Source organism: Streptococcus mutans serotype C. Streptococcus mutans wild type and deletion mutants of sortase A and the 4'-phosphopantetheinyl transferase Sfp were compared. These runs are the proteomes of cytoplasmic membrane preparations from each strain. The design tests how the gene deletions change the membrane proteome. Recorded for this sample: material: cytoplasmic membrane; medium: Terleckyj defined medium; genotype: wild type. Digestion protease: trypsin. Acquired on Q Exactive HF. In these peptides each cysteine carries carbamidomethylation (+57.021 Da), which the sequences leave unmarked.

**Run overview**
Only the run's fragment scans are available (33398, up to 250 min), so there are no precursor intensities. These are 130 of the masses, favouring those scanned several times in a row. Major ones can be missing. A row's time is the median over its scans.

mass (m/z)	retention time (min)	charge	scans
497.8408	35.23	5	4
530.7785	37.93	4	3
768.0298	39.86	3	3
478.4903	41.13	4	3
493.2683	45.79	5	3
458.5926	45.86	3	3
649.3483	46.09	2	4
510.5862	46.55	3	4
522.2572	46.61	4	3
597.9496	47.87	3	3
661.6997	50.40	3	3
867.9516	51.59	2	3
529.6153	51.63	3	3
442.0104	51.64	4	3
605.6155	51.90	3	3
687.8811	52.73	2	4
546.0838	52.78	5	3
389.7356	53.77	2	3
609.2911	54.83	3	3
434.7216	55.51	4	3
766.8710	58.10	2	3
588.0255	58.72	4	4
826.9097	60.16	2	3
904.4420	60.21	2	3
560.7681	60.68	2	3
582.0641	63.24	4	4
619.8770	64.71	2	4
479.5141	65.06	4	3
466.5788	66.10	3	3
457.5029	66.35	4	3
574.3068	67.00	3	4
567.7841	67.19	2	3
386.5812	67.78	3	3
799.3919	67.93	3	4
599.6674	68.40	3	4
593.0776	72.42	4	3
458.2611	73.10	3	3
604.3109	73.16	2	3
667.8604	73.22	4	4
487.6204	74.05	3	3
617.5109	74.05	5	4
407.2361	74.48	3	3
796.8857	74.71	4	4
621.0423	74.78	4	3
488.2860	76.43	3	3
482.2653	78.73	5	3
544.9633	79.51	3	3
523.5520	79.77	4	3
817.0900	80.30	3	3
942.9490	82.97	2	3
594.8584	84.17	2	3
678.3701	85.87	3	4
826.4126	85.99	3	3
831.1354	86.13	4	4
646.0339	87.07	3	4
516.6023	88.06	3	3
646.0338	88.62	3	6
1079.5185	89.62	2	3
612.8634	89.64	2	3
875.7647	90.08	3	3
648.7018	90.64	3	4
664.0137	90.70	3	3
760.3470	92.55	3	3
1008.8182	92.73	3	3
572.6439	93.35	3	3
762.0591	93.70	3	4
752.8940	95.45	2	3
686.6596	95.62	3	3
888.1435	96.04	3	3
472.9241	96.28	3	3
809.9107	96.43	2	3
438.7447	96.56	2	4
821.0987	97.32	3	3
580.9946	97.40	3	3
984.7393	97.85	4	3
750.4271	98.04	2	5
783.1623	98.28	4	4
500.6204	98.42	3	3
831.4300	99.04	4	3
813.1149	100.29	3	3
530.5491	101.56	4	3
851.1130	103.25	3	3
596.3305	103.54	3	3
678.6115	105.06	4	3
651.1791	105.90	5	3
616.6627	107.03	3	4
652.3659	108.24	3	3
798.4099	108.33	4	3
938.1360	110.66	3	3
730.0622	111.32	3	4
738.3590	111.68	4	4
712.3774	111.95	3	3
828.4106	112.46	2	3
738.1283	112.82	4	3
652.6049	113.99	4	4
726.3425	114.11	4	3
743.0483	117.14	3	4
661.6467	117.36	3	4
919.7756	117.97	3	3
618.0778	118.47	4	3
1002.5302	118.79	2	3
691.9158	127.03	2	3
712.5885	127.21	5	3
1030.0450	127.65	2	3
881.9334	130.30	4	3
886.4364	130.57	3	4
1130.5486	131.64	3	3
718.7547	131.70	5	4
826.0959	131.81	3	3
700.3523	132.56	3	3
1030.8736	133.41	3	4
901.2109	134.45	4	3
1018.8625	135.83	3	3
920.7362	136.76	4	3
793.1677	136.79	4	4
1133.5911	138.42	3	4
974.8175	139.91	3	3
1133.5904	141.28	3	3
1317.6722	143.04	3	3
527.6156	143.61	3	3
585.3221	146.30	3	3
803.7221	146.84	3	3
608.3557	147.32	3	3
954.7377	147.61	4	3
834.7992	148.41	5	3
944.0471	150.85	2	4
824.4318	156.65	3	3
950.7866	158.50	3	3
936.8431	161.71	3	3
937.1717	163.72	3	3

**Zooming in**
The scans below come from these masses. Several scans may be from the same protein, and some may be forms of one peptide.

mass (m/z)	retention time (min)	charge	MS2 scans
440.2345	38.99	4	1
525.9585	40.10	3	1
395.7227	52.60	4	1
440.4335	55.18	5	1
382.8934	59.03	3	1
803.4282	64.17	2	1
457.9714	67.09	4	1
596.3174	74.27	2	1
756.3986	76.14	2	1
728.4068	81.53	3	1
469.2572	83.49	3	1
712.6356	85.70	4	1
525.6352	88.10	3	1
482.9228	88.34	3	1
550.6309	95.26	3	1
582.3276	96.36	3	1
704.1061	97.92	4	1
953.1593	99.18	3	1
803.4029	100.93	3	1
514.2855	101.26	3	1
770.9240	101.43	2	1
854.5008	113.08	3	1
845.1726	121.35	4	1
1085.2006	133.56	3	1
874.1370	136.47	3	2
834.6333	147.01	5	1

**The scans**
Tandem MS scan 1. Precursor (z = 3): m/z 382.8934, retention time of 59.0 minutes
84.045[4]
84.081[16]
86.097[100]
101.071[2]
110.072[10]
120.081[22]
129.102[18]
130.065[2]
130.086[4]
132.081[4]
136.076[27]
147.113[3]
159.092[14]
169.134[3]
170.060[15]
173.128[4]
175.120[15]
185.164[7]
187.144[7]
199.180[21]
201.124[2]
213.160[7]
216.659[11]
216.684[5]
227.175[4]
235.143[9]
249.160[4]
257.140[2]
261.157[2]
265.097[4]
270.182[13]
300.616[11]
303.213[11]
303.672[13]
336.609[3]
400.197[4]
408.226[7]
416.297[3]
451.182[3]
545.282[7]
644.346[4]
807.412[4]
Marked peaks: 147.113 = y1 +K, 261.157 = y2 +N, 408.226 = y3 +F, 545.282 = y4 +H, 644.346 = y5 +V, 807.412 = y6 +Y, 227.175 = b2 +LL, 129.102 = y1-H2O, 130.086 = y1-NH3, 199.180 = a2, 400.197 = internal YVH, 84.081 = Imm-K-NH3, 86.097 = Imm-L/I, 110.072 = Imm-H, 120.081 = Imm-F, 136.076 = Imm-Y
Peptide: LLLYVHFNK
Certainty: confident
Could also be: n/a
Source protein: RgpFc protein (rgpF, Q8DUS1)

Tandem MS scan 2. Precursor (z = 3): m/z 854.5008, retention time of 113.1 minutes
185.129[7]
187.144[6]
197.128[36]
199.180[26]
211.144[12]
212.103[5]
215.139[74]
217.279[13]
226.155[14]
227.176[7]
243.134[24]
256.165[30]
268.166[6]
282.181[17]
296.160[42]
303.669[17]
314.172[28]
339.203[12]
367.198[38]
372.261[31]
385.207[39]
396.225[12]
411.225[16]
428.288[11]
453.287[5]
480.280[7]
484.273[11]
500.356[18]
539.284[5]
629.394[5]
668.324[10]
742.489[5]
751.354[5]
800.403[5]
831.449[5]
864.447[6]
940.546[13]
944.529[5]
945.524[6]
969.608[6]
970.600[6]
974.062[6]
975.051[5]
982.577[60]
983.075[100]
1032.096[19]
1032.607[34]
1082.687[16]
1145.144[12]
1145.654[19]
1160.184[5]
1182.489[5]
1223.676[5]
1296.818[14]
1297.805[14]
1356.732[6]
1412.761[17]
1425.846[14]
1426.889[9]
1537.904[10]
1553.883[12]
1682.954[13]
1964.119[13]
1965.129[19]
Marked peaks: 372.261 = y3 +PKK, 500.356 = y4 +K, 629.394 = y5 +E, 742.489 = y6 +L, 428.288 = y7 2+ +L, 969.608 = y8 +N, 1082.687 = y9 +L, 1296.818 = y11 +TI, 1425.846 = y12 +E, 1682.954 = y14 +EQ, 1964.119 = y17 +PAL, 982.577 = y17 2+, 1032.096 = y18 2+ +V, 243.134 = b2 +EI, 314.172 = b3 +A, 385.207 = b4 +A, 974.062 = y17-NH3 2+, 296.160 = b3-H2O, 367.198 = b4-H2O, 480.280 = b5-H2O, 215.139 = a2, 185.129 = internal IA, 197.128 = internal VP, 199.180 = internal IL-CO, 226.155 = internal KP, 227.176 = internal IL, 256.165 = internal IAA, 268.166 = internal VPA, 282.181 = internal PAL, 411.225 = internal PALE, 539.284 = internal PALEQ, 668.324 = internal PALEQE, 983.075 = y17 2+ iso1, 1965.129 = y17 iso1
Peptide: EIAAIVPALEQETILNLLEKPKK picked at isotope +1
Certainty: probable
Could also be: n/a
Source protein: Arginine--tRNA ligase (argS, Q8DRW2)

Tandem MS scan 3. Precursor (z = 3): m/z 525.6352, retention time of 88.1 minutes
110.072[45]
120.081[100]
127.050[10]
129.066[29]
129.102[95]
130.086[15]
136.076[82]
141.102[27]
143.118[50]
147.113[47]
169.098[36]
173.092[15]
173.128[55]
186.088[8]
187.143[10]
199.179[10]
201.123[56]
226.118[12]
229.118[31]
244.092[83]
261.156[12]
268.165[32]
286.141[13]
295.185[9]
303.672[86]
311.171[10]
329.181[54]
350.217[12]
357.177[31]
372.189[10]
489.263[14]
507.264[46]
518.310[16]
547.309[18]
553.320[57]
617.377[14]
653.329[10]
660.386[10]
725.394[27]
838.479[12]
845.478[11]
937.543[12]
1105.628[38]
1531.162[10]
Marked peaks: 147.113 = y1 +K, 261.156 = y2 +N, 489.263 = y4 +VE, 725.394 = y6 +HV, 838.479 = y7 +L, 937.543 = y8 +V, 1105.628 = y10 +PA, 553.320 = y10 2+, 129.066 = b2 +AG, 244.092 = b3 +D, 357.177 = b4 +I, 129.102 = y1-H2O, 130.086 = y1-NH3, 372.189 = y3-H2O, 329.181 = a4, 268.165 = internal PAV, 286.141 = internal GDI, 350.217 = internal VLH, 518.310 = internal PAVLH, 617.377 = internal PAVLHV, 110.072 = Imm-H
Peptide: AGDIIPAVLHVVENK
Certainty: confident
Could also be: n/a
Source protein: DNA ligase (ligA, Q8DT49)

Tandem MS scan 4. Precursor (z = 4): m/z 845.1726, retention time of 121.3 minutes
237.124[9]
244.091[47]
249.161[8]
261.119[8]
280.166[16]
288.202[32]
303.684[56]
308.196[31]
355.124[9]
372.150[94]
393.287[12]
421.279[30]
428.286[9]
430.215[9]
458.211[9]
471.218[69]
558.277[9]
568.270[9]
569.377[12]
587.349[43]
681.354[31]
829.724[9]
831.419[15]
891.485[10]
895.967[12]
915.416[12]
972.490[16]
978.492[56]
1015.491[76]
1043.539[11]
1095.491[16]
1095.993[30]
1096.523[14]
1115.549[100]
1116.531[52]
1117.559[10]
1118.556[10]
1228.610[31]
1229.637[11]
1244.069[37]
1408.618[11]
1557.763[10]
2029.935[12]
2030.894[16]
Marked peaks: 288.202 = y2 +LR, 587.349 = y5 +EVA, 831.419 = y7 +ED, 978.492 = y8 +F, 1115.549 = y9 +H, 558.277 = y9 2+, 1228.610 = y10 +I, 1557.763 = y13 +SEL, 2029.935 = y17, 1015.491 = y17 2+, 1095.491 = y18 2+ +C, 1244.069 = y21 2+ +PTV, 829.724 = y21 3+, 244.091 = b2 +DQ, 372.150 = b3 +Q, 471.218 = b4 +V, 568.270 = b5 +P, 681.354 = b6 +L, 891.485 = b8 +PI, 355.124 = b3-NH3, 308.196 = internal PLP, 421.279 = internal PLPI, 1095.993 = y18 2+ iso1
Peptide: DQQVPLPIPTVCPSCQSELIHFEDEVALR
Certainty: probable
Could also be: n/a
Source protein: DNA ligase (ligA, Q8DT49)

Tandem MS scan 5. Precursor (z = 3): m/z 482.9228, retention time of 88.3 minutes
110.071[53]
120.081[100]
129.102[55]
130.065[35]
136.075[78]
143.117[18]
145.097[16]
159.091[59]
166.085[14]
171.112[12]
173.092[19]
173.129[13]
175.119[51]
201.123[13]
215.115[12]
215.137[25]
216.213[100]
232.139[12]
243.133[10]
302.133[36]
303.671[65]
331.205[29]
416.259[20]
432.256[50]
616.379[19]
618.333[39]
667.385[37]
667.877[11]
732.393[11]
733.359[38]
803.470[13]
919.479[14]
Marked peaks: 175.119 = y1 +R, 232.139 = y2 +G, 331.205 = y3 +V, 432.256 = y4 +T, 618.333 = y5 +W, 733.359 = y6 +D, 173.092 = b2 +TA, 302.133 = b3 +E, 215.115 = y2-NH3, 145.097 = a2, 159.091 = Imm-W
Peptide: TAEILSVDWTVGR
Certainty: confident
Could also be: n/a
Source protein: DNA ligase (ligA, Q8DT49)

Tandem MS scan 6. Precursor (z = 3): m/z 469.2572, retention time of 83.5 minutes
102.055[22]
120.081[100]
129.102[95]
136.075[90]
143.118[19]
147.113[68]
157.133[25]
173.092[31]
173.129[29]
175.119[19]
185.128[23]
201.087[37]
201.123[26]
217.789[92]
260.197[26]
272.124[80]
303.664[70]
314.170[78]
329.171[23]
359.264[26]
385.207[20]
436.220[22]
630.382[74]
Marked peaks: 147.113 = y1 +K, 260.197 = y2 +I, 359.264 = y3 +V, 630.382 = y6 +DGV, 201.087 = b2 +AE, 314.170 = b3 +L, 385.207 = b4 +A, 129.102 = y1-H2O, 173.092 = a2, 157.133 = internal LA-CO, 185.128 = internal LA, 272.124 = internal DGV, 102.055 = Imm-E, 136.075 = Imm-Y
Peptide: AELAYDIDGVVIK
Certainty: confident
Could also be: n/a
Source protein: DNA ligase (ligA, Q8DT49)

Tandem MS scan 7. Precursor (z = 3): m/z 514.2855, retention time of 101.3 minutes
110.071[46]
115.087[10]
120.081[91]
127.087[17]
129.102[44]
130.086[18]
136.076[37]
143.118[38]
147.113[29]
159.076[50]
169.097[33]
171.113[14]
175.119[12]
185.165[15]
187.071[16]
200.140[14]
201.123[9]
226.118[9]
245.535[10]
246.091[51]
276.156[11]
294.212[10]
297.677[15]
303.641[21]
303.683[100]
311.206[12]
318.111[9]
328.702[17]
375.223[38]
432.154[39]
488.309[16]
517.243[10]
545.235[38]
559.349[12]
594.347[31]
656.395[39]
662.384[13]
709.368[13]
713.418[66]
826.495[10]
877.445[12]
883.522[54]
Marked peaks: 147.113 = y1 +K, 276.156 = y2 +E, 375.223 = y3 +V, 488.309 = y4 +I, 559.349 = y5 +A, 656.395 = y6 +P, 328.702 = y6 2+, 713.418 = y7 +G, 826.495 = y8 +L, 883.522 = y9 +G, 187.071 = b2 +DA, 318.111 = b3 +M, 432.154 = b4 +N, 545.235 = b5 +I, 129.102 = y1-H2O, 130.086 = y1-NH3, 159.076 = a2, 517.243 = a5, 143.118 = internal IG-CO, 169.097 = internal PA, 171.113 = internal IG, 226.118 = internal GPA, 246.091 = internal MN
Peptide: DAMNIIGLGPAIVEK
Certainty: confident
Could also be: n/a
Source protein: DNA ligase (ligA, Q8DT49)

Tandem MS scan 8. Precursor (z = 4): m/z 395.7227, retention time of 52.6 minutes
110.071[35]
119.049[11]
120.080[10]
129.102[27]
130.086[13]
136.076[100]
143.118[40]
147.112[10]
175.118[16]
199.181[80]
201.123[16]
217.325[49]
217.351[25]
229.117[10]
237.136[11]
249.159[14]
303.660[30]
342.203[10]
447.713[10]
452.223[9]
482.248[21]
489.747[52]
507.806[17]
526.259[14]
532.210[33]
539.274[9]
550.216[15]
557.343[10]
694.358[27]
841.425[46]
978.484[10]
Compared with scan 1, the neutral mass is about 433.20 Da heavier. Shifted by that mass: that scan's y2 to 694.358 (y5 here), y3 to 841.425 (y6 here), y4 to 978.484 (y7 here).
Marked peaks: 175.118 = y1 +R, 452.223 = y3 +YN, 694.358 = y5 +NK, 841.425 = y6 +F, 978.484 = y7 +H, 489.747 = y7 2+, 539.274 = y8 2+ +V, 199.181 = a2, 110.071 = Imm-H, 120.080 = Imm-F, 136.076 = Imm-Y
Peptide: LLLYVHFNKYNR
Certainty: confident
Could also be: n/a
Source protein: RgpFc protein (rgpF, Q8DUS1)

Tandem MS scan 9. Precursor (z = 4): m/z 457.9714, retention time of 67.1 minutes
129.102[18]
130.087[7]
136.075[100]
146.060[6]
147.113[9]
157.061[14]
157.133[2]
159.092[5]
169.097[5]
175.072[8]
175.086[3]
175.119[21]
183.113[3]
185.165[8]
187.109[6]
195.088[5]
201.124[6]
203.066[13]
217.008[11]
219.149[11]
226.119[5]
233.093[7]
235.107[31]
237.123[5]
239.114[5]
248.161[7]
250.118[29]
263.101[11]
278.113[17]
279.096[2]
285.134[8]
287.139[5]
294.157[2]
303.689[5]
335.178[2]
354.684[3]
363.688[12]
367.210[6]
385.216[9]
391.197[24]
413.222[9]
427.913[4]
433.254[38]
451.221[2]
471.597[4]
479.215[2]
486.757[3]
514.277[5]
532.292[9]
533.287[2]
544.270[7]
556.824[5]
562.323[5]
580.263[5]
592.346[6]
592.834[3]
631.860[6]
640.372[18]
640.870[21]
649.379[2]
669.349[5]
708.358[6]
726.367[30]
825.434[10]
Marked peaks: 147.113 = y1 +K, 248.161 = y2 +T, 385.216 = y3 +H, 532.292 = y4 +F, 669.349 = y5 +H, 335.178 = y5 2+, 726.367 = y6 +G, 363.688 = y6 2+, 825.434 = y7 +V, 413.222 = y7 2+, 486.757 = y8 2+ +F, 544.270 = y9 2+ +D, 451.221 = y11 3+ +TY, 278.113 = b2 +NY, 391.197 = b3 +L, 129.102 = y1-H2O, 130.087 = y1-NH3, 367.210 = y3-H2O, 514.277 = y4-H2O, 708.358 = y6-H2O, 354.684 = y6-H2O 2+, 250.118 = a2, 183.113 = internal LS-H2O, 195.088 = internal GH, 201.124 = internal LS, 235.107 = internal DF-CO, 239.114 = internal HT, 263.101 = internal DF, 279.096 = internal YD, 285.134 = internal HF, 294.157 = internal VGH, 479.215 = internal GHFH, 136.075 = Imm-Y
Peptide: NYLSTYDFVGHFHTK
Certainty: confident
Could also be: n/a
Source protein: RgpFc protein (rgpF, Q8DUS1)

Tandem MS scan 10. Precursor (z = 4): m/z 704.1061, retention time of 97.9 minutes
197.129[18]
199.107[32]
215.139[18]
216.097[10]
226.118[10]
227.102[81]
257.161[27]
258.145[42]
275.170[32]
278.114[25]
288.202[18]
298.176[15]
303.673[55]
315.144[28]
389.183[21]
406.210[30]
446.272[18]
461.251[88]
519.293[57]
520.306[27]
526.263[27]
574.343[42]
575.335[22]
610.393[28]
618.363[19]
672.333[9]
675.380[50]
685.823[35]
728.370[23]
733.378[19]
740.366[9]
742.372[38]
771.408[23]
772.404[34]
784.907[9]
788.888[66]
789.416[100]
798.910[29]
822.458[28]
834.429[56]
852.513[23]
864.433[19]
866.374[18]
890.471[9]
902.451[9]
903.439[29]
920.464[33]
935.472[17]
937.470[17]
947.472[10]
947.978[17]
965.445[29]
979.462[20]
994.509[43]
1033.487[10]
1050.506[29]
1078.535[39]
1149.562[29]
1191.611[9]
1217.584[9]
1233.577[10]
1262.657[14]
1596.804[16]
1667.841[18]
Marked peaks: 275.170 = y2 +QK, 461.251 = y3 +W, 574.343 = y4 +L, 675.380 = y5 +T, 789.416 = y6 +N, 920.464 = y7 +M, 1217.584 = y10 +APE, 278.114 = b2 +YN, 406.210 = b3 +K, 519.293 = b4 +I, 618.363 = b5 +V, 733.378 = b6 +D, 1233.577 = b10, 685.823 = b11 2+ +H, 742.372 = b12 2+ +L, 1596.804 = b13 +I, 798.910 = b13 2+, 1667.841 = b14 +A, 834.429 = b14 2+, 947.472 = b16 2+ +PE, 257.161 = y2-H2O, 258.145 = y2-NH3, 771.408 = y6-H2O, 772.404 = y6-NH3, 902.451 = y7-H2O, 903.439 = y7-NH3, 389.183 = b3-NH3, 197.129 = internal TL-H2O, 199.107 = internal PE-CO, 215.139 = internal TL, 216.097 = internal NT, 227.102 = internal PE, 315.144 = internal WQ, 947.978 = b16 2+ iso1
Peptide: YNKIVDAWNEHLIAPEMNTLWQK
Certainty: confident
Could also be: n/a
Source protein: RgpFc protein (rgpF, Q8DUS1)

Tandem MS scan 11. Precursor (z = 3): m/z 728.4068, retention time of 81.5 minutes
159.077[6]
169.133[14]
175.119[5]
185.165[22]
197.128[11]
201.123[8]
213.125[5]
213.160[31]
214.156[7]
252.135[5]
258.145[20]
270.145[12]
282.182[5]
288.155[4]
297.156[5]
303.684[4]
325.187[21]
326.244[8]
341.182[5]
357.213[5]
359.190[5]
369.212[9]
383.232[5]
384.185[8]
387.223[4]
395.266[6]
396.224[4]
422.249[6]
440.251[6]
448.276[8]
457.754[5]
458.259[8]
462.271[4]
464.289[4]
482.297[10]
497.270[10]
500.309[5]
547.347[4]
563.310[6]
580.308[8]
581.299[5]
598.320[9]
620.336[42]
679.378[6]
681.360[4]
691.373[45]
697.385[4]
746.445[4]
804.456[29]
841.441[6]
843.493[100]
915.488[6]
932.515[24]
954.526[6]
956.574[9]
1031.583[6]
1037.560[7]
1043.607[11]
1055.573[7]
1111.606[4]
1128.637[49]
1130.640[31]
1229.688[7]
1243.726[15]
Marked peaks: 175.119 = y1 +R, 462.271 = y4 +TVS, 563.310 = y5 +T, 620.336 = y6 +G, 691.373 = y7 +A, 804.456 = y8 +L, 932.515 = y9 +Q, 1031.583 = y10 +V, 1128.637 = y11 +P, 1229.688 = y12 +T, 159.077 = b2 +TG, 258.145 = b3 +V, 357.213 = b4 +V, 458.259 = b5 +T, 841.441 = b9, 954.526 = b10 +L, 1055.573 = b11 +T, 915.488 = y9-NH3, 457.754 = y9-H2O 2+, 1111.606 = y11-NH3, 440.251 = b5-H2O, 1037.560 = b11-H2O, 252.135 = internal PTA-H2O, 270.145 = internal PTA, 288.155 = internal TVS, 325.187 = internal PVQ, 359.190 = internal GTTV, 384.185 = internal PTAN, 497.270 = internal PTANL, 598.320 = internal PTANLT
Peptide: TGVVTPTANLTPVQLAGTTVSR
Certainty: confident
Could also be: n/a
Source protein: DNA ligase (ligA, Q8DT49)
Apparently also in the isolation window: VLLSSLPGAAVTSIK, 2+, precursor 728.44. Ions: 213.160 = b2, 326.244 = b3, 448.276 = y4, 500.309 = b5, 547.347 = y5, 746.445 = y8, 843.493 = y9, 956.574 = y10, 1043.607 = y11, 1130.640 = y12, 1243.726 = y13

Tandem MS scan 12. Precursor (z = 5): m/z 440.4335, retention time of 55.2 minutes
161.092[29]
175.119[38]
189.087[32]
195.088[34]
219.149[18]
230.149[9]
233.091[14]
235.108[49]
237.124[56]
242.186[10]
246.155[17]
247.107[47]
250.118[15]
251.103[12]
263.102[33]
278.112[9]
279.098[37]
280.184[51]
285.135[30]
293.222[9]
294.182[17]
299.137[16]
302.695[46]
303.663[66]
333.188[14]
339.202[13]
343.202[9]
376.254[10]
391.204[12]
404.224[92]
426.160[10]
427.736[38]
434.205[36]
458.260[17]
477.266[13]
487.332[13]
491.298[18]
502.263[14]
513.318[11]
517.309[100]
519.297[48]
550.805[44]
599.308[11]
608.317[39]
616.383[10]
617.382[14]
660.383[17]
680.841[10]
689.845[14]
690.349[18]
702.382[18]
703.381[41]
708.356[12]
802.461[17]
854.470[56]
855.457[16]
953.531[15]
Marked peaks: 376.254 = y3 +TKK, 513.318 = y4 +H, 660.383 = y5 +F, 854.470 = y7 +GH, 427.736 = y7 2+, 953.531 = y8 +V, 477.266 = y8 2+, 550.805 = y9 2+ +F, 608.317 = y10 2+ +D, 689.845 = y11 2+ +Y, 242.186 = b2 +LK, 519.297 = b4 +NY, 599.308 = y10-H2O 2+, 680.841 = y11-H2O 2+, 339.202 = b3-NH3, 502.263 = b4-NH3, 702.382 = b6-NH3, 802.461 = b7-H2O, 491.298 = a4, 690.349 = y11 2+ iso1
Peptide: LKNYLSTYDFVGHFHTKK
Certainty: confident
Could also be: n/a
Source protein: RgpFc protein (rgpF, Q8DUS1)
Apparently also in the isolation window: KESIPFVLASAR, 3+, precursor 439.92. Ions: 175.119 = y1, 246.155 = y2, 333.188 = y3, 404.224 = y4, 458.260 = b4, 517.309 = y5

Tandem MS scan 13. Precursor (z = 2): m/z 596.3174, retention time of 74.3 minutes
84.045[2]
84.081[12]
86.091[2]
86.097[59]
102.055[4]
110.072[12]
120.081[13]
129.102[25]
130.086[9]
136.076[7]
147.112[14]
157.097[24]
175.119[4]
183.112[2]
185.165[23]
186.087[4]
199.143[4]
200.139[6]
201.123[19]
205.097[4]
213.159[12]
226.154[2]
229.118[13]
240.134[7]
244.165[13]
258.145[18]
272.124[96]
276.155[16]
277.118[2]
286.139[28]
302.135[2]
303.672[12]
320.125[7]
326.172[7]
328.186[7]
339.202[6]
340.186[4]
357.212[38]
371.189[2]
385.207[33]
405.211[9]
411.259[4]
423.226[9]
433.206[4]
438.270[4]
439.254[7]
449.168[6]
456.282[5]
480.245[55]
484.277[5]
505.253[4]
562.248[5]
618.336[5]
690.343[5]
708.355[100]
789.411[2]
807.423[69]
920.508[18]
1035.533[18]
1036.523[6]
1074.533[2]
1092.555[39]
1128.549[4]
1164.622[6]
Marked peaks: 147.112 = y1 +K, 276.155 = y2 +E, 423.226 = y3 +F, 480.245 = y4 +G, 708.355 = y6 +LD, 807.423 = y7 +V, 920.508 = y8 +L, 1035.533 = y9 +D, 1092.555 = y10 +G, 157.097 = b2 +VG, 272.124 = b3 +D, 385.207 = b4 +L, 484.277 = b5 +V, 130.086 = y1-NH3, 258.145 = y2-H2O, 405.211 = y3-H2O, 690.343 = y6-H2O, 789.411 = y7-H2O, 129.102 = a2, 357.212 = a4, 456.282 = a5, 185.165 = internal LV-CO, 201.123 = internal DL-CO, 205.097 = internal GF, 213.159 = internal LV, 229.118 = internal DL, 277.118 = internal FE, 286.139 = internal GDL, 320.125 = internal DGF, 328.186 = internal DLV, 433.206 = internal LDGF, 449.168 = internal DGFE, 84.045 = Imm-E-H2O, 84.081 = Imm-K-NH3, 86.097 = Imm-L/I, 102.055 = Imm-E, 120.081 = Imm-F
Peptide: VGDLVLDGFEK
Certainty: confident
Could also be: n/a
Source protein: DNA ligase (ligA, Q8DT49)

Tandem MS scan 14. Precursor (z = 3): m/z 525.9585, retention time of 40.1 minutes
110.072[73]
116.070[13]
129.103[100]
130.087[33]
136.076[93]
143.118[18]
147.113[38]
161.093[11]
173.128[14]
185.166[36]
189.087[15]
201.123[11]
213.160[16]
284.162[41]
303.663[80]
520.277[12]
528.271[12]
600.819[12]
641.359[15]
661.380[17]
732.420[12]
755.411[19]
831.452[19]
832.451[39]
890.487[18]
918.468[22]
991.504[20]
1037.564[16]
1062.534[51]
Marked peaks: 147.113 = y1 +K, 661.380 = y6, 732.420 = y7 +A, 991.504 = y10 +GSD, 1062.534 = y11 +A, 189.087 = b2 +TS, 129.103 = y1-H2O, 130.087 = y1-NH3, 284.162 = b3-H2O, 161.093 = a2, 520.277 = p-NH3 3+
Peptide: TSLVIAGSDAGSKLEK
Certainty: probable
Could also be: n/a
Source protein: DNA ligase (ligA, Q8DT49)

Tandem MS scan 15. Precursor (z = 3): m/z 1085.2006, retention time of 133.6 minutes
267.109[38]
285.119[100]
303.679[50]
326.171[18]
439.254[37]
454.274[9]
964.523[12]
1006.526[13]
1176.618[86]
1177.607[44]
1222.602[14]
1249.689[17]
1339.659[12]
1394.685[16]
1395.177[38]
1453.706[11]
Marked peaks: 454.274 = y4, 964.523 = y8, 1176.618 = y10 +PD, 1339.659 = y11 +Y, 1453.706 = y12 +N, 1394.685 = y24 2+, 285.119 = b3-H2O, 326.171 = internal PID, 439.254 = internal PIDL, 1395.177 = y24 2+ iso1
Peptide: NSTYPIDLIVSHMSEINYPDFSYLLGHK
Certainty: possible
Could also be: n/a
Source protein: RgpFc protein (rgpF, Q8DUS1), if the peptide is right

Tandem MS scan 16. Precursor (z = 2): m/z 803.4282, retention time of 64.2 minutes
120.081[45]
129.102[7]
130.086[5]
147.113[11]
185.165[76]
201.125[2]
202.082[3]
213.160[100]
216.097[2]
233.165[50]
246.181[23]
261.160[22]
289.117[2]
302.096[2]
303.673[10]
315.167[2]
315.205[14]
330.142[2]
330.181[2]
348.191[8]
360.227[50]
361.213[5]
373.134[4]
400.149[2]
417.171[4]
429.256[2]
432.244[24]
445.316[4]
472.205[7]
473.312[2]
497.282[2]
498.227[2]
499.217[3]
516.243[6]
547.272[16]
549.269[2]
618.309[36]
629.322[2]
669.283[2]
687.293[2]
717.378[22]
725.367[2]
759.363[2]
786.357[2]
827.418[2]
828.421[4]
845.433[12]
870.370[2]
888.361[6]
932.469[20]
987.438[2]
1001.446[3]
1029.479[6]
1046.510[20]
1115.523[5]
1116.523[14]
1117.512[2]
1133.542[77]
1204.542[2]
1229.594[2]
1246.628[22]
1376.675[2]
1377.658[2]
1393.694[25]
Marked peaks: 147.113 = y1 +K, 246.181 = y2 +V, 432.244 = y4 +AD, 547.272 = y5 +D, 618.309 = y6 +A, 717.378 = y7 +V, 845.433 = y8 +Q, 932.469 = y9 +S, 1046.510 = y10 +N, 1133.542 = y11 +S, 1246.628 = y12 +I, 1393.694 = y13 +F, 213.160 = b2 +VI, 360.227 = b3 +F, 473.312 = b4 +I, 129.102 = y1-H2O, 130.086 = y1-NH3, 827.418 = y8-H2O, 1029.479 = y10-NH3, 1115.523 = y11-H2O, 1116.523 = y11-NH3, 1229.594 = y12-NH3, 1376.675 = y13-NH3, 185.165 = a2, 445.316 = a4, 201.125 = internal IS, 202.082 = internal SN, 216.097 = internal SQ, 233.165 = internal IF-CO, 261.160 = internal IF, 302.096 = internal DAD, 315.167 = internal ISN, 330.142 = internal NSQ, 330.181 = internal FIS-H2O, 348.191 = internal FIS, 373.134 = internal ADAD, 417.171 = internal SNSQ, 120.081 = Imm-F
Peptide: VIFISNSQVADADVK
Certainty: confident
Could also be: n/a
Source protein: RgpFc protein (rgpF, Q8DUS1)

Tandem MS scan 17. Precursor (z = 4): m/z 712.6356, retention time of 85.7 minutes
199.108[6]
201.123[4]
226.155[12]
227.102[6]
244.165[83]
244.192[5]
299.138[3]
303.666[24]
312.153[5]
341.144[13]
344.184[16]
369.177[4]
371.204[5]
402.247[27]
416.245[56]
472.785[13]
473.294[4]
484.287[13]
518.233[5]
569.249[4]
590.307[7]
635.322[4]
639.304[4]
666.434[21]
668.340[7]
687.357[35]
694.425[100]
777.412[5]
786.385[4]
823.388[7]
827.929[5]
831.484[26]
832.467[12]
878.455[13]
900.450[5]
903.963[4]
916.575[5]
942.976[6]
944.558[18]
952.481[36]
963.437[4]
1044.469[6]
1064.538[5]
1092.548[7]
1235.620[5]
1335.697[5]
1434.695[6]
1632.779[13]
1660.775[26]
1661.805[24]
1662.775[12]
Marked peaks: 244.165 = y2 +PK, 1335.697 = y11, 903.963 = y15 2+, 952.481 = y16 2+ +P, 635.322 = y16 3+, 371.204 = b3 +VRD, 484.287 = b4 +I, 694.425 = b6 +PL, 831.484 = b7 +H, 416.245 = b7 2+, 944.558 = b8 +L, 472.785 = b8 2+, 226.155 = y2-H2O, 666.434 = a6, 916.575 = a8, 199.108 = internal PE-CO, 201.123 = internal TV, 227.102 = internal PE, 341.144 = internal PEN
Peptide: VRDIPLHLPENIDLTVRGECYLPK
Certainty: probable
Could also be: n/a
Source protein: DNA ligase (ligA, Q8DT49)

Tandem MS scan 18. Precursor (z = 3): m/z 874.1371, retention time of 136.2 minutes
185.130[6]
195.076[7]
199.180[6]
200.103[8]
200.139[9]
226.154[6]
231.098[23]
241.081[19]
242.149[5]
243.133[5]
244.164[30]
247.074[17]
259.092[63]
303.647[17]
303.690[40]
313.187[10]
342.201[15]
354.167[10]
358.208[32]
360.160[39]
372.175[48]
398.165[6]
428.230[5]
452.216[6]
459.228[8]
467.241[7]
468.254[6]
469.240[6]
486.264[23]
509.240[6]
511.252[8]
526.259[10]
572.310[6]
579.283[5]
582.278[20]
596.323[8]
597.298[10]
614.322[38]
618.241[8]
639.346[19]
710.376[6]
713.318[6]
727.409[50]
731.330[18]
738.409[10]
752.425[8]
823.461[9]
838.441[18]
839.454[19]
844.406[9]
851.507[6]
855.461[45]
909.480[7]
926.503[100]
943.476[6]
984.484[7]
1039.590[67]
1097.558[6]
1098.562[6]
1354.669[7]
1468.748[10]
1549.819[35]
Marked peaks: 244.164 = y2 +PK, 358.208 = y3 +N, 486.264 = y4 +Q, 614.322 = y5 +Q, 727.409 = y6 +L, 855.461 = y7 +Q, 428.230 = y7 2+, 926.503 = y8 +A, 1039.590 = y9 +L, 1549.819 = y14, 839.454 = y15 2+ +K, 259.092 = b2 +EE, 372.175 = b3 +L, 731.330 = b6 +IDM, 844.406 = b7 +L, 943.476 = b8 +V, 1354.669 = b12, 1468.748 = b13 +N, 226.154 = y2-H2O, 468.254 = y4-H2O, 469.240 = y4-NH3, 597.298 = y5-NH3, 710.376 = y6-NH3, 838.441 = y7-NH3, 909.480 = y8-NH3, 241.081 = b2-H2O, 354.167 = b3-H2O, 467.241 = b4-H2O, 582.278 = b5-H2O, 713.318 = b6-H2O, 231.098 = a2, 200.103 = internal AQ, 242.149 = internal QL, 243.133 = internal EL, 247.074 = internal DM, 313.187 = internal LAQ, 342.201 = internal LID, 398.165 = internal PADN, 459.228 = internal DMLV, 511.252 = internal PADNI
Peptide: EELIDMLVKPADNILAQLQQNPK
Certainty: confident
Could also be: n/a
Source protein: RgpFc protein (rgpF, Q8DUS1)

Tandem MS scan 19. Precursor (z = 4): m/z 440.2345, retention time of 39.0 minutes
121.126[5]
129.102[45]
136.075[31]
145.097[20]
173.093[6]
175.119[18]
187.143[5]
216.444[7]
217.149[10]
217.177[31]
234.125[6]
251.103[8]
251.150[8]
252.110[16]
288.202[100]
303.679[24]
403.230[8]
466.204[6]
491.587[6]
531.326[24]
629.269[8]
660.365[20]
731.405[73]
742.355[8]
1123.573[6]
Marked peaks: 175.119 = y1 +R, 288.202 = y2 +I, 403.230 = y3 +D, 531.326 = y4 +K, 660.365 = y5 +E, 731.405 = y6 +A, 491.587 = y12 3+, 173.093 = b2 +AT, 145.097 = a2, 251.150 = internal LH, 252.110 = internal HN, 466.204 = internal HNVD, 136.075 = Imm-Y
Peptide: ATLHNVDYIAEKDIR
Certainty: confident
Could also be: n/a
Source protein: DNA ligase (ligA, Q8DT49)

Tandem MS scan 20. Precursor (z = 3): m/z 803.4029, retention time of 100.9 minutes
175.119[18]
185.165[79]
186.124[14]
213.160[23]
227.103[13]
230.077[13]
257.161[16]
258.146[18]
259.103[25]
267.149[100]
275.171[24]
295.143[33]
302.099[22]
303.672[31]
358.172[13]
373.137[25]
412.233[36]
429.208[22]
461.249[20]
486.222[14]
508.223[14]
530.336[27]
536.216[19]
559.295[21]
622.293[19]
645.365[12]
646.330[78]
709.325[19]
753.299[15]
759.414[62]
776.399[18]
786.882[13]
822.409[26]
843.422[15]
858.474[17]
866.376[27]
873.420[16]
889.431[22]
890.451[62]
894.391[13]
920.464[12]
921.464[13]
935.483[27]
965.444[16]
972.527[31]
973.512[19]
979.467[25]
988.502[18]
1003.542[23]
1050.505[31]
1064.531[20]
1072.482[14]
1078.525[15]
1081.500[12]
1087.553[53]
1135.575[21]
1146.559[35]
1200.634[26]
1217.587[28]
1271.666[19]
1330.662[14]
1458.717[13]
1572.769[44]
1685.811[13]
Relative to scan 10, this peptide measures about 405.21 Da lighter. Recurring here: scan 10's y2, y3, y7 and y10. Moved by the same mass: that scan's b5 to 213.160 (b2 here).
Marked peaks: 275.171 = y2 +QK, 461.249 = y3 +W, 920.464 = y7, 1146.559 = y9 +PE, 1217.587 = y10 +A, 1330.662 = y11 +I, 213.160 = b2 +IV, 965.444 = b8, 1078.525 = b9 +L, 257.161 = y2-H2O, 258.146 = y2-NH3, 185.165 = a2, 921.464 = y7 iso1
Peptide: IVDAWNEHLIAPEMNTLWQK
Certainty: probable
Could also be: n/a
Source protein: RgpFc protein (rgpF, Q8DUS1)
Apparently also in the isolation window: FFSGNVAINGEALDNVISFHQK, 3+, precursor 803.07. Ions: 295.143 = b2, 559.295 = y4, 646.330 = y5, 759.414 = y6, 972.527 = y8, 1087.553 = y9, 1200.634 = y10, 1271.666 = y11

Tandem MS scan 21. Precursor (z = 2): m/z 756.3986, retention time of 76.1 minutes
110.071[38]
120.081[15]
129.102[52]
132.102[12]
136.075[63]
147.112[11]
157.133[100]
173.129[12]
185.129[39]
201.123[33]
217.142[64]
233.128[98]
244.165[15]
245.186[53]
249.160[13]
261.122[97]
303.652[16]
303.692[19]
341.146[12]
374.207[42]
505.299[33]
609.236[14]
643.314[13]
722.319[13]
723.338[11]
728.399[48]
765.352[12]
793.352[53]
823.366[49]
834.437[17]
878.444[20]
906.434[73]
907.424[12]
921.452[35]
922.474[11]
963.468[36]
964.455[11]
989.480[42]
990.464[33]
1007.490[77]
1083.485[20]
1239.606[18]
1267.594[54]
Marked peaks: 132.102 = y1 +L, 245.186 = y2 +L, 505.299 = y4 +PY, 185.129 = b2 +AI, 793.352 = b7, 906.434 = b8 +I, 1007.490 = b9 +T, 1267.594 = b11 +PY, 989.480 = b9-H2O, 990.464 = b9-NH3, 157.133 = a2, 878.444 = a8, 1239.606 = a11, 233.128 = internal PY-CO, 261.122 = internal PY, 374.207 = internal PYL, 110.071 = Imm-H, 136.075 = Imm-Y
Peptide: AIDNNQHITPYLL
Certainty: confident
Could also be: n/a
Source protein: RgpFc protein (rgpF, Q8DUS1)

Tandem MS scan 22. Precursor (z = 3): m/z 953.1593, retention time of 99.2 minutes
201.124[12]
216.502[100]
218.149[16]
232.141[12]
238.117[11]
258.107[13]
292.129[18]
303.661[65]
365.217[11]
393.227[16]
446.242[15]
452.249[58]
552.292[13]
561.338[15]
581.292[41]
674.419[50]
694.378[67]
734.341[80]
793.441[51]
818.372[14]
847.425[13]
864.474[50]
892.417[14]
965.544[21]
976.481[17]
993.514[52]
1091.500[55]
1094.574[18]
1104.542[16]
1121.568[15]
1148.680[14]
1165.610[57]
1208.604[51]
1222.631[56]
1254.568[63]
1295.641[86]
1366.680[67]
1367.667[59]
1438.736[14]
Marked peaks: 218.149 = y2 +AK, 365.217 = y3 +F, 452.249 = y4 +S, 581.292 = y5 +E, 694.378 = y6 +L, 793.441 = y7 +V, 864.474 = y8 +A, 993.514 = y9 +E, 1121.568 = y10 +Q, 1208.604 = y11 +S, 1295.641 = y12 +S, 1366.680 = y13 +A, 561.338 = b5, 674.419 = b6 +I, 965.544 = b8 +YQ, 1094.574 = b9 +E, 1165.610 = b10 +A, 1222.631 = b11 +G, 201.124 = y2-NH3, 976.481 = y9-NH3, 1104.542 = y10-NH3, 552.292 = y10-H2O 2+, 258.107 = internal QE, 292.129 = internal YQ
Peptide: KLATFIYQEAGPTAASSQEAVLESFAK
Certainty: confident
Could also be: n/a
Source protein: DNA ligase (ligA, Q8DT49)

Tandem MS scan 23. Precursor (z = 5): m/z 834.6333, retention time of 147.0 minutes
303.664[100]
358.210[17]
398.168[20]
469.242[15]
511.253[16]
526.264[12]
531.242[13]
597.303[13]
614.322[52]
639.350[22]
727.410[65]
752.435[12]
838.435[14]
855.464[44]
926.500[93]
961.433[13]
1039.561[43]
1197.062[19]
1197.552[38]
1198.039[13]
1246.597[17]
Relative to scan 18, this peptide measures about 1548.74 Da heavier. Recurring here: that scan's y3, y5, y6, y7 and y8.
Marked peaks: 358.210 = y3 +NPK, 614.322 = y5 +QQ, 727.410 = y6 +L, 855.464 = y7 +Q, 926.500 = y8 +A, 531.242 = b5, 1197.062 = b20 2+, 1246.597 = b21 2+ +V, 469.242 = y4-NH3, 597.303 = y5-NH3, 838.435 = y7-NH3, 398.168 = internal PADN, 511.253 = internal PADNI
Peptide: SKEADFWAGQSWREELIDMLVKPADNILAQLQQNPK
Certainty: possible
Could also be: n/a
Source protein: RgpFc protein (rgpF, Q8DUS1), if the peptide is right

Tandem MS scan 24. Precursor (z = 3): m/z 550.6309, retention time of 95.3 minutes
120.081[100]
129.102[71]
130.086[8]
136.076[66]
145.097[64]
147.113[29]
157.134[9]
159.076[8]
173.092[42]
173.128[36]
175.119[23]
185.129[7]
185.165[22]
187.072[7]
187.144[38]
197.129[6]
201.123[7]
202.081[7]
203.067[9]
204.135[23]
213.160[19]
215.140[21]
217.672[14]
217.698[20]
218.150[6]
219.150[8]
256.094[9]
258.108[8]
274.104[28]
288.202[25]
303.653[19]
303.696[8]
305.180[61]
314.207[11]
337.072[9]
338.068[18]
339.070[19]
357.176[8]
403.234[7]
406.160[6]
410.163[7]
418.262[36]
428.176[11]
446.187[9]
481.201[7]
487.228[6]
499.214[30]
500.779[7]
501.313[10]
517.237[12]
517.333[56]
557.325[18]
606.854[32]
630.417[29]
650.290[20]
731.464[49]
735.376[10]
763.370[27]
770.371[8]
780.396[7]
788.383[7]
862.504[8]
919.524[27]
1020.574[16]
Marked peaks: 147.113 = y1 +K, 204.135 = y2 +G, 305.180 = y3 +T, 418.262 = y4 +L, 517.333 = y5 +V, 630.417 = y6 +I, 731.464 = y7 +T, 862.504 = y8 +M, 919.524 = y9 +G, 1020.574 = y10 +T, 173.092 = b2 +TA, 446.187 = b5 +SDA, 788.383 = b9, 129.102 = y1-H2O, 130.086 = y1-NH3, 201.123 = y4-NH3 2+, 428.176 = b5-H2O, 499.214 = b6-H2O, 770.371 = b9-H2O, 145.097 = a2, 256.094 = internal ASD-H2O, 258.108 = internal DAA, 274.104 = internal ASD, 314.207 = internal TIV
Peptide: TASDAALTGMTIVLTGK
Certainty: confident
Could also be: n/a
Source protein: DNA ligase (ligA, Q8DT49)

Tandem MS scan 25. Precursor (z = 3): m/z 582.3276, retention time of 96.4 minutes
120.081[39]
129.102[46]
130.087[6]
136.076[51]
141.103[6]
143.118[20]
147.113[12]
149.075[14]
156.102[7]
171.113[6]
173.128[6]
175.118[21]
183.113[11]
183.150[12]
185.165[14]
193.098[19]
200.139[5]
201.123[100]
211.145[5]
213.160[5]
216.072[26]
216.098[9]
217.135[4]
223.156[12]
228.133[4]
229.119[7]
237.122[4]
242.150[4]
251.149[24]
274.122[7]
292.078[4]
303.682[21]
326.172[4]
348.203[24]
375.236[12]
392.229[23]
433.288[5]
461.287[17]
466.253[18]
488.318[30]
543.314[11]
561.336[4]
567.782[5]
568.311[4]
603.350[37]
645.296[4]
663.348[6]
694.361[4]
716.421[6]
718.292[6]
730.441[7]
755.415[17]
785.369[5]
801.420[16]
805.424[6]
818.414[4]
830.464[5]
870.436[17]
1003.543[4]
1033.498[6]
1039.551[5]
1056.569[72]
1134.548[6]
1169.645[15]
Marked peaks: 175.118 = y1 +R, 375.236 = y3 +TV, 488.318 = y4 +L, 603.350 = y5 +D, 716.421 = y6 +I, 830.464 = y7 +N, 1056.569 = y9 +PE, 1169.645 = y10 +L, 229.119 = b2 +DI, 326.172 = b3 +P, 1039.551 = y9-NH3, 201.123 = a2, 348.203 = internal PLH, 461.287 = internal IPLH
Peptide: DIPLHLPENIDLTVR
Certainty: probable
Could also be: n/a
Source protein: DNA ligase (ligA, Q8DT49)

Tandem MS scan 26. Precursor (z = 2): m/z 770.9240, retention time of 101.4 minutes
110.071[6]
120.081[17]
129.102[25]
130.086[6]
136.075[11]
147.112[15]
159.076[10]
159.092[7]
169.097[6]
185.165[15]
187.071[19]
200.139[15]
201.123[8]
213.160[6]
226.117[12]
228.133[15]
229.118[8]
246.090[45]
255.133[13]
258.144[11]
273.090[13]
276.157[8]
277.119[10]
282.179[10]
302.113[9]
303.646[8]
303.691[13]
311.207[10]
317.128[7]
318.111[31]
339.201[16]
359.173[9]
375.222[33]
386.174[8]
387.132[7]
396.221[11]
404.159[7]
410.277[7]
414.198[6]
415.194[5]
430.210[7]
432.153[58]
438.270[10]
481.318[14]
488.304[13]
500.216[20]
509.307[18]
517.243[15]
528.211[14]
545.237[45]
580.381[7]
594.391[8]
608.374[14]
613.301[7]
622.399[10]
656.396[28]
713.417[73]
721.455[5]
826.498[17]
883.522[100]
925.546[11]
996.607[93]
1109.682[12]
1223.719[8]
The same neutral mass as scan 7, at another charge and at about the same time. Shared peaks include that scan's y1, y2, y3, y4, y6, y7, y8 and y9.
Marked peaks: 147.112 = y1 +K, 276.157 = y2 +E, 375.222 = y3 +V, 488.304 = y4 +I, 656.396 = y6 +PA, 713.417 = y7 +G, 826.498 = y8 +L, 883.522 = y9 +G, 996.607 = y10 +I, 1109.682 = y11 +I, 187.071 = b2 +DA, 318.111 = b3 +M, 432.153 = b4 +N, 545.237 = b5 +I, 129.102 = y1-H2O, 130.086 = y1-NH3, 258.144 = y2-H2O, 528.211 = b5-NH3, 159.076 = a2, 404.159 = a4, 517.243 = a5, 169.097 = internal PA, 185.165 = internal IV-CO, 200.139 = internal NI-CO, 201.123 = internal VE-CO, 213.160 = internal IV, 226.117 = internal GPA, 228.133 = internal NI, 229.118 = internal VE, 246.090 = internal MN, 282.179 = internal PAI, 317.128 = internal AMN, 339.201 = internal LGPA, 359.173 = internal MNI, 430.210 = internal AMNI
Peptide: DAMNIIGLGPAIVEK
Certainty: confident
Could also be: n/a
Source protein: DNA ligase (ligA, Q8DT49)

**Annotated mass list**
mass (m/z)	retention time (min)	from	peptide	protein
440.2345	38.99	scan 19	ATLHNVDYIAEKDIR	ligA
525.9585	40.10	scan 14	TSLVIAGSDAGSKLEK	ligA
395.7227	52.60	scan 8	LLLYVHFNKYNR	rgpF
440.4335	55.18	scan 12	LKNYLSTYDFVGHFHTKK	rgpF
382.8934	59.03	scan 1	LLLYVHFNK	rgpF
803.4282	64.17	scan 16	VIFISNSQVADADVK	rgpF
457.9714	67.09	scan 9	NYLSTYDFVGHFHTK	rgpF
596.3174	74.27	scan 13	VGDLVLDGFEK	ligA
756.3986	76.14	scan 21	AIDNNQHITPYLL	rgpF
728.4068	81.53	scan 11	TGVVTPTANLTPVQLAGTTVSR	ligA
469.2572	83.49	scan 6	AELAYDIDGVVIK	ligA
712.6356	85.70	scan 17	VRDIPLHLPENIDLTVRGECYLPK	ligA
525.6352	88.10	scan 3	AGDIIPAVLHVVENK	ligA
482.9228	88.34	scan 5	TAEILSVDWTVGR	ligA
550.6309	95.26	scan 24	TASDAALTGMTIVLTGK	ligA
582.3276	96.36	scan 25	DIPLHLPENIDLTVR	ligA
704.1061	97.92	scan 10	YNKIVDAWNEHLIAPEMNTLWQK	rgpF
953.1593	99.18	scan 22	KLATFIYQEAGPTAASSQEAVLESFAK	ligA
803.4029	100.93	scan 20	IVDAWNEHLIAPEMNTLWQK	rgpF
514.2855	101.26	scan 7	DAMNIIGLGPAIVEK	ligA
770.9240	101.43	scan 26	DAMNIIGLGPAIVEK	ligA
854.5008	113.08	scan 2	EIAAIVPALEQETILNLLEKPKK picked at isotope +1	argS
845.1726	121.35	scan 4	DQQVPLPIPTVCPSCQSELIHFEDEVALR	ligA
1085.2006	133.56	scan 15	NSTYPIDLIVSHMSEINYPDFSYLLGHK (uncertain)	rgpF, if the peptide is right
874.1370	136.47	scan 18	EELIDMLVKPADNILAQLQQNPK	rgpF
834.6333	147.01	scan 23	SKEADFWAGQSWREELIDMLVKPADNILAQLQQNPK (uncertain)	rgpF, if the peptide is right

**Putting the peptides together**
- Scans 1, 8, 9, 10, 12, 16, 18, 20 and 21: 9 peptides of RgpFc protein (rgpF, Q8DUS1). These scans cover residues 4-15, 34-48, 226-238, 356-373, 387-409 and 423-445 of its 583 residues. Scans 15 and 23 may belong here too.
- Scans 3, 4, 5, 6, 7, 11, 13, 14, 17, 19, 22, 24, 25 and 26: 13 peptides of DNA ligase (ligA, Q8DT49). These scans cover residues 59-69, 146-169, 210-236, 266-278, 309-358, 368-382, 384-412, 433-447, 576-592 and 620-635 of its 652 residues.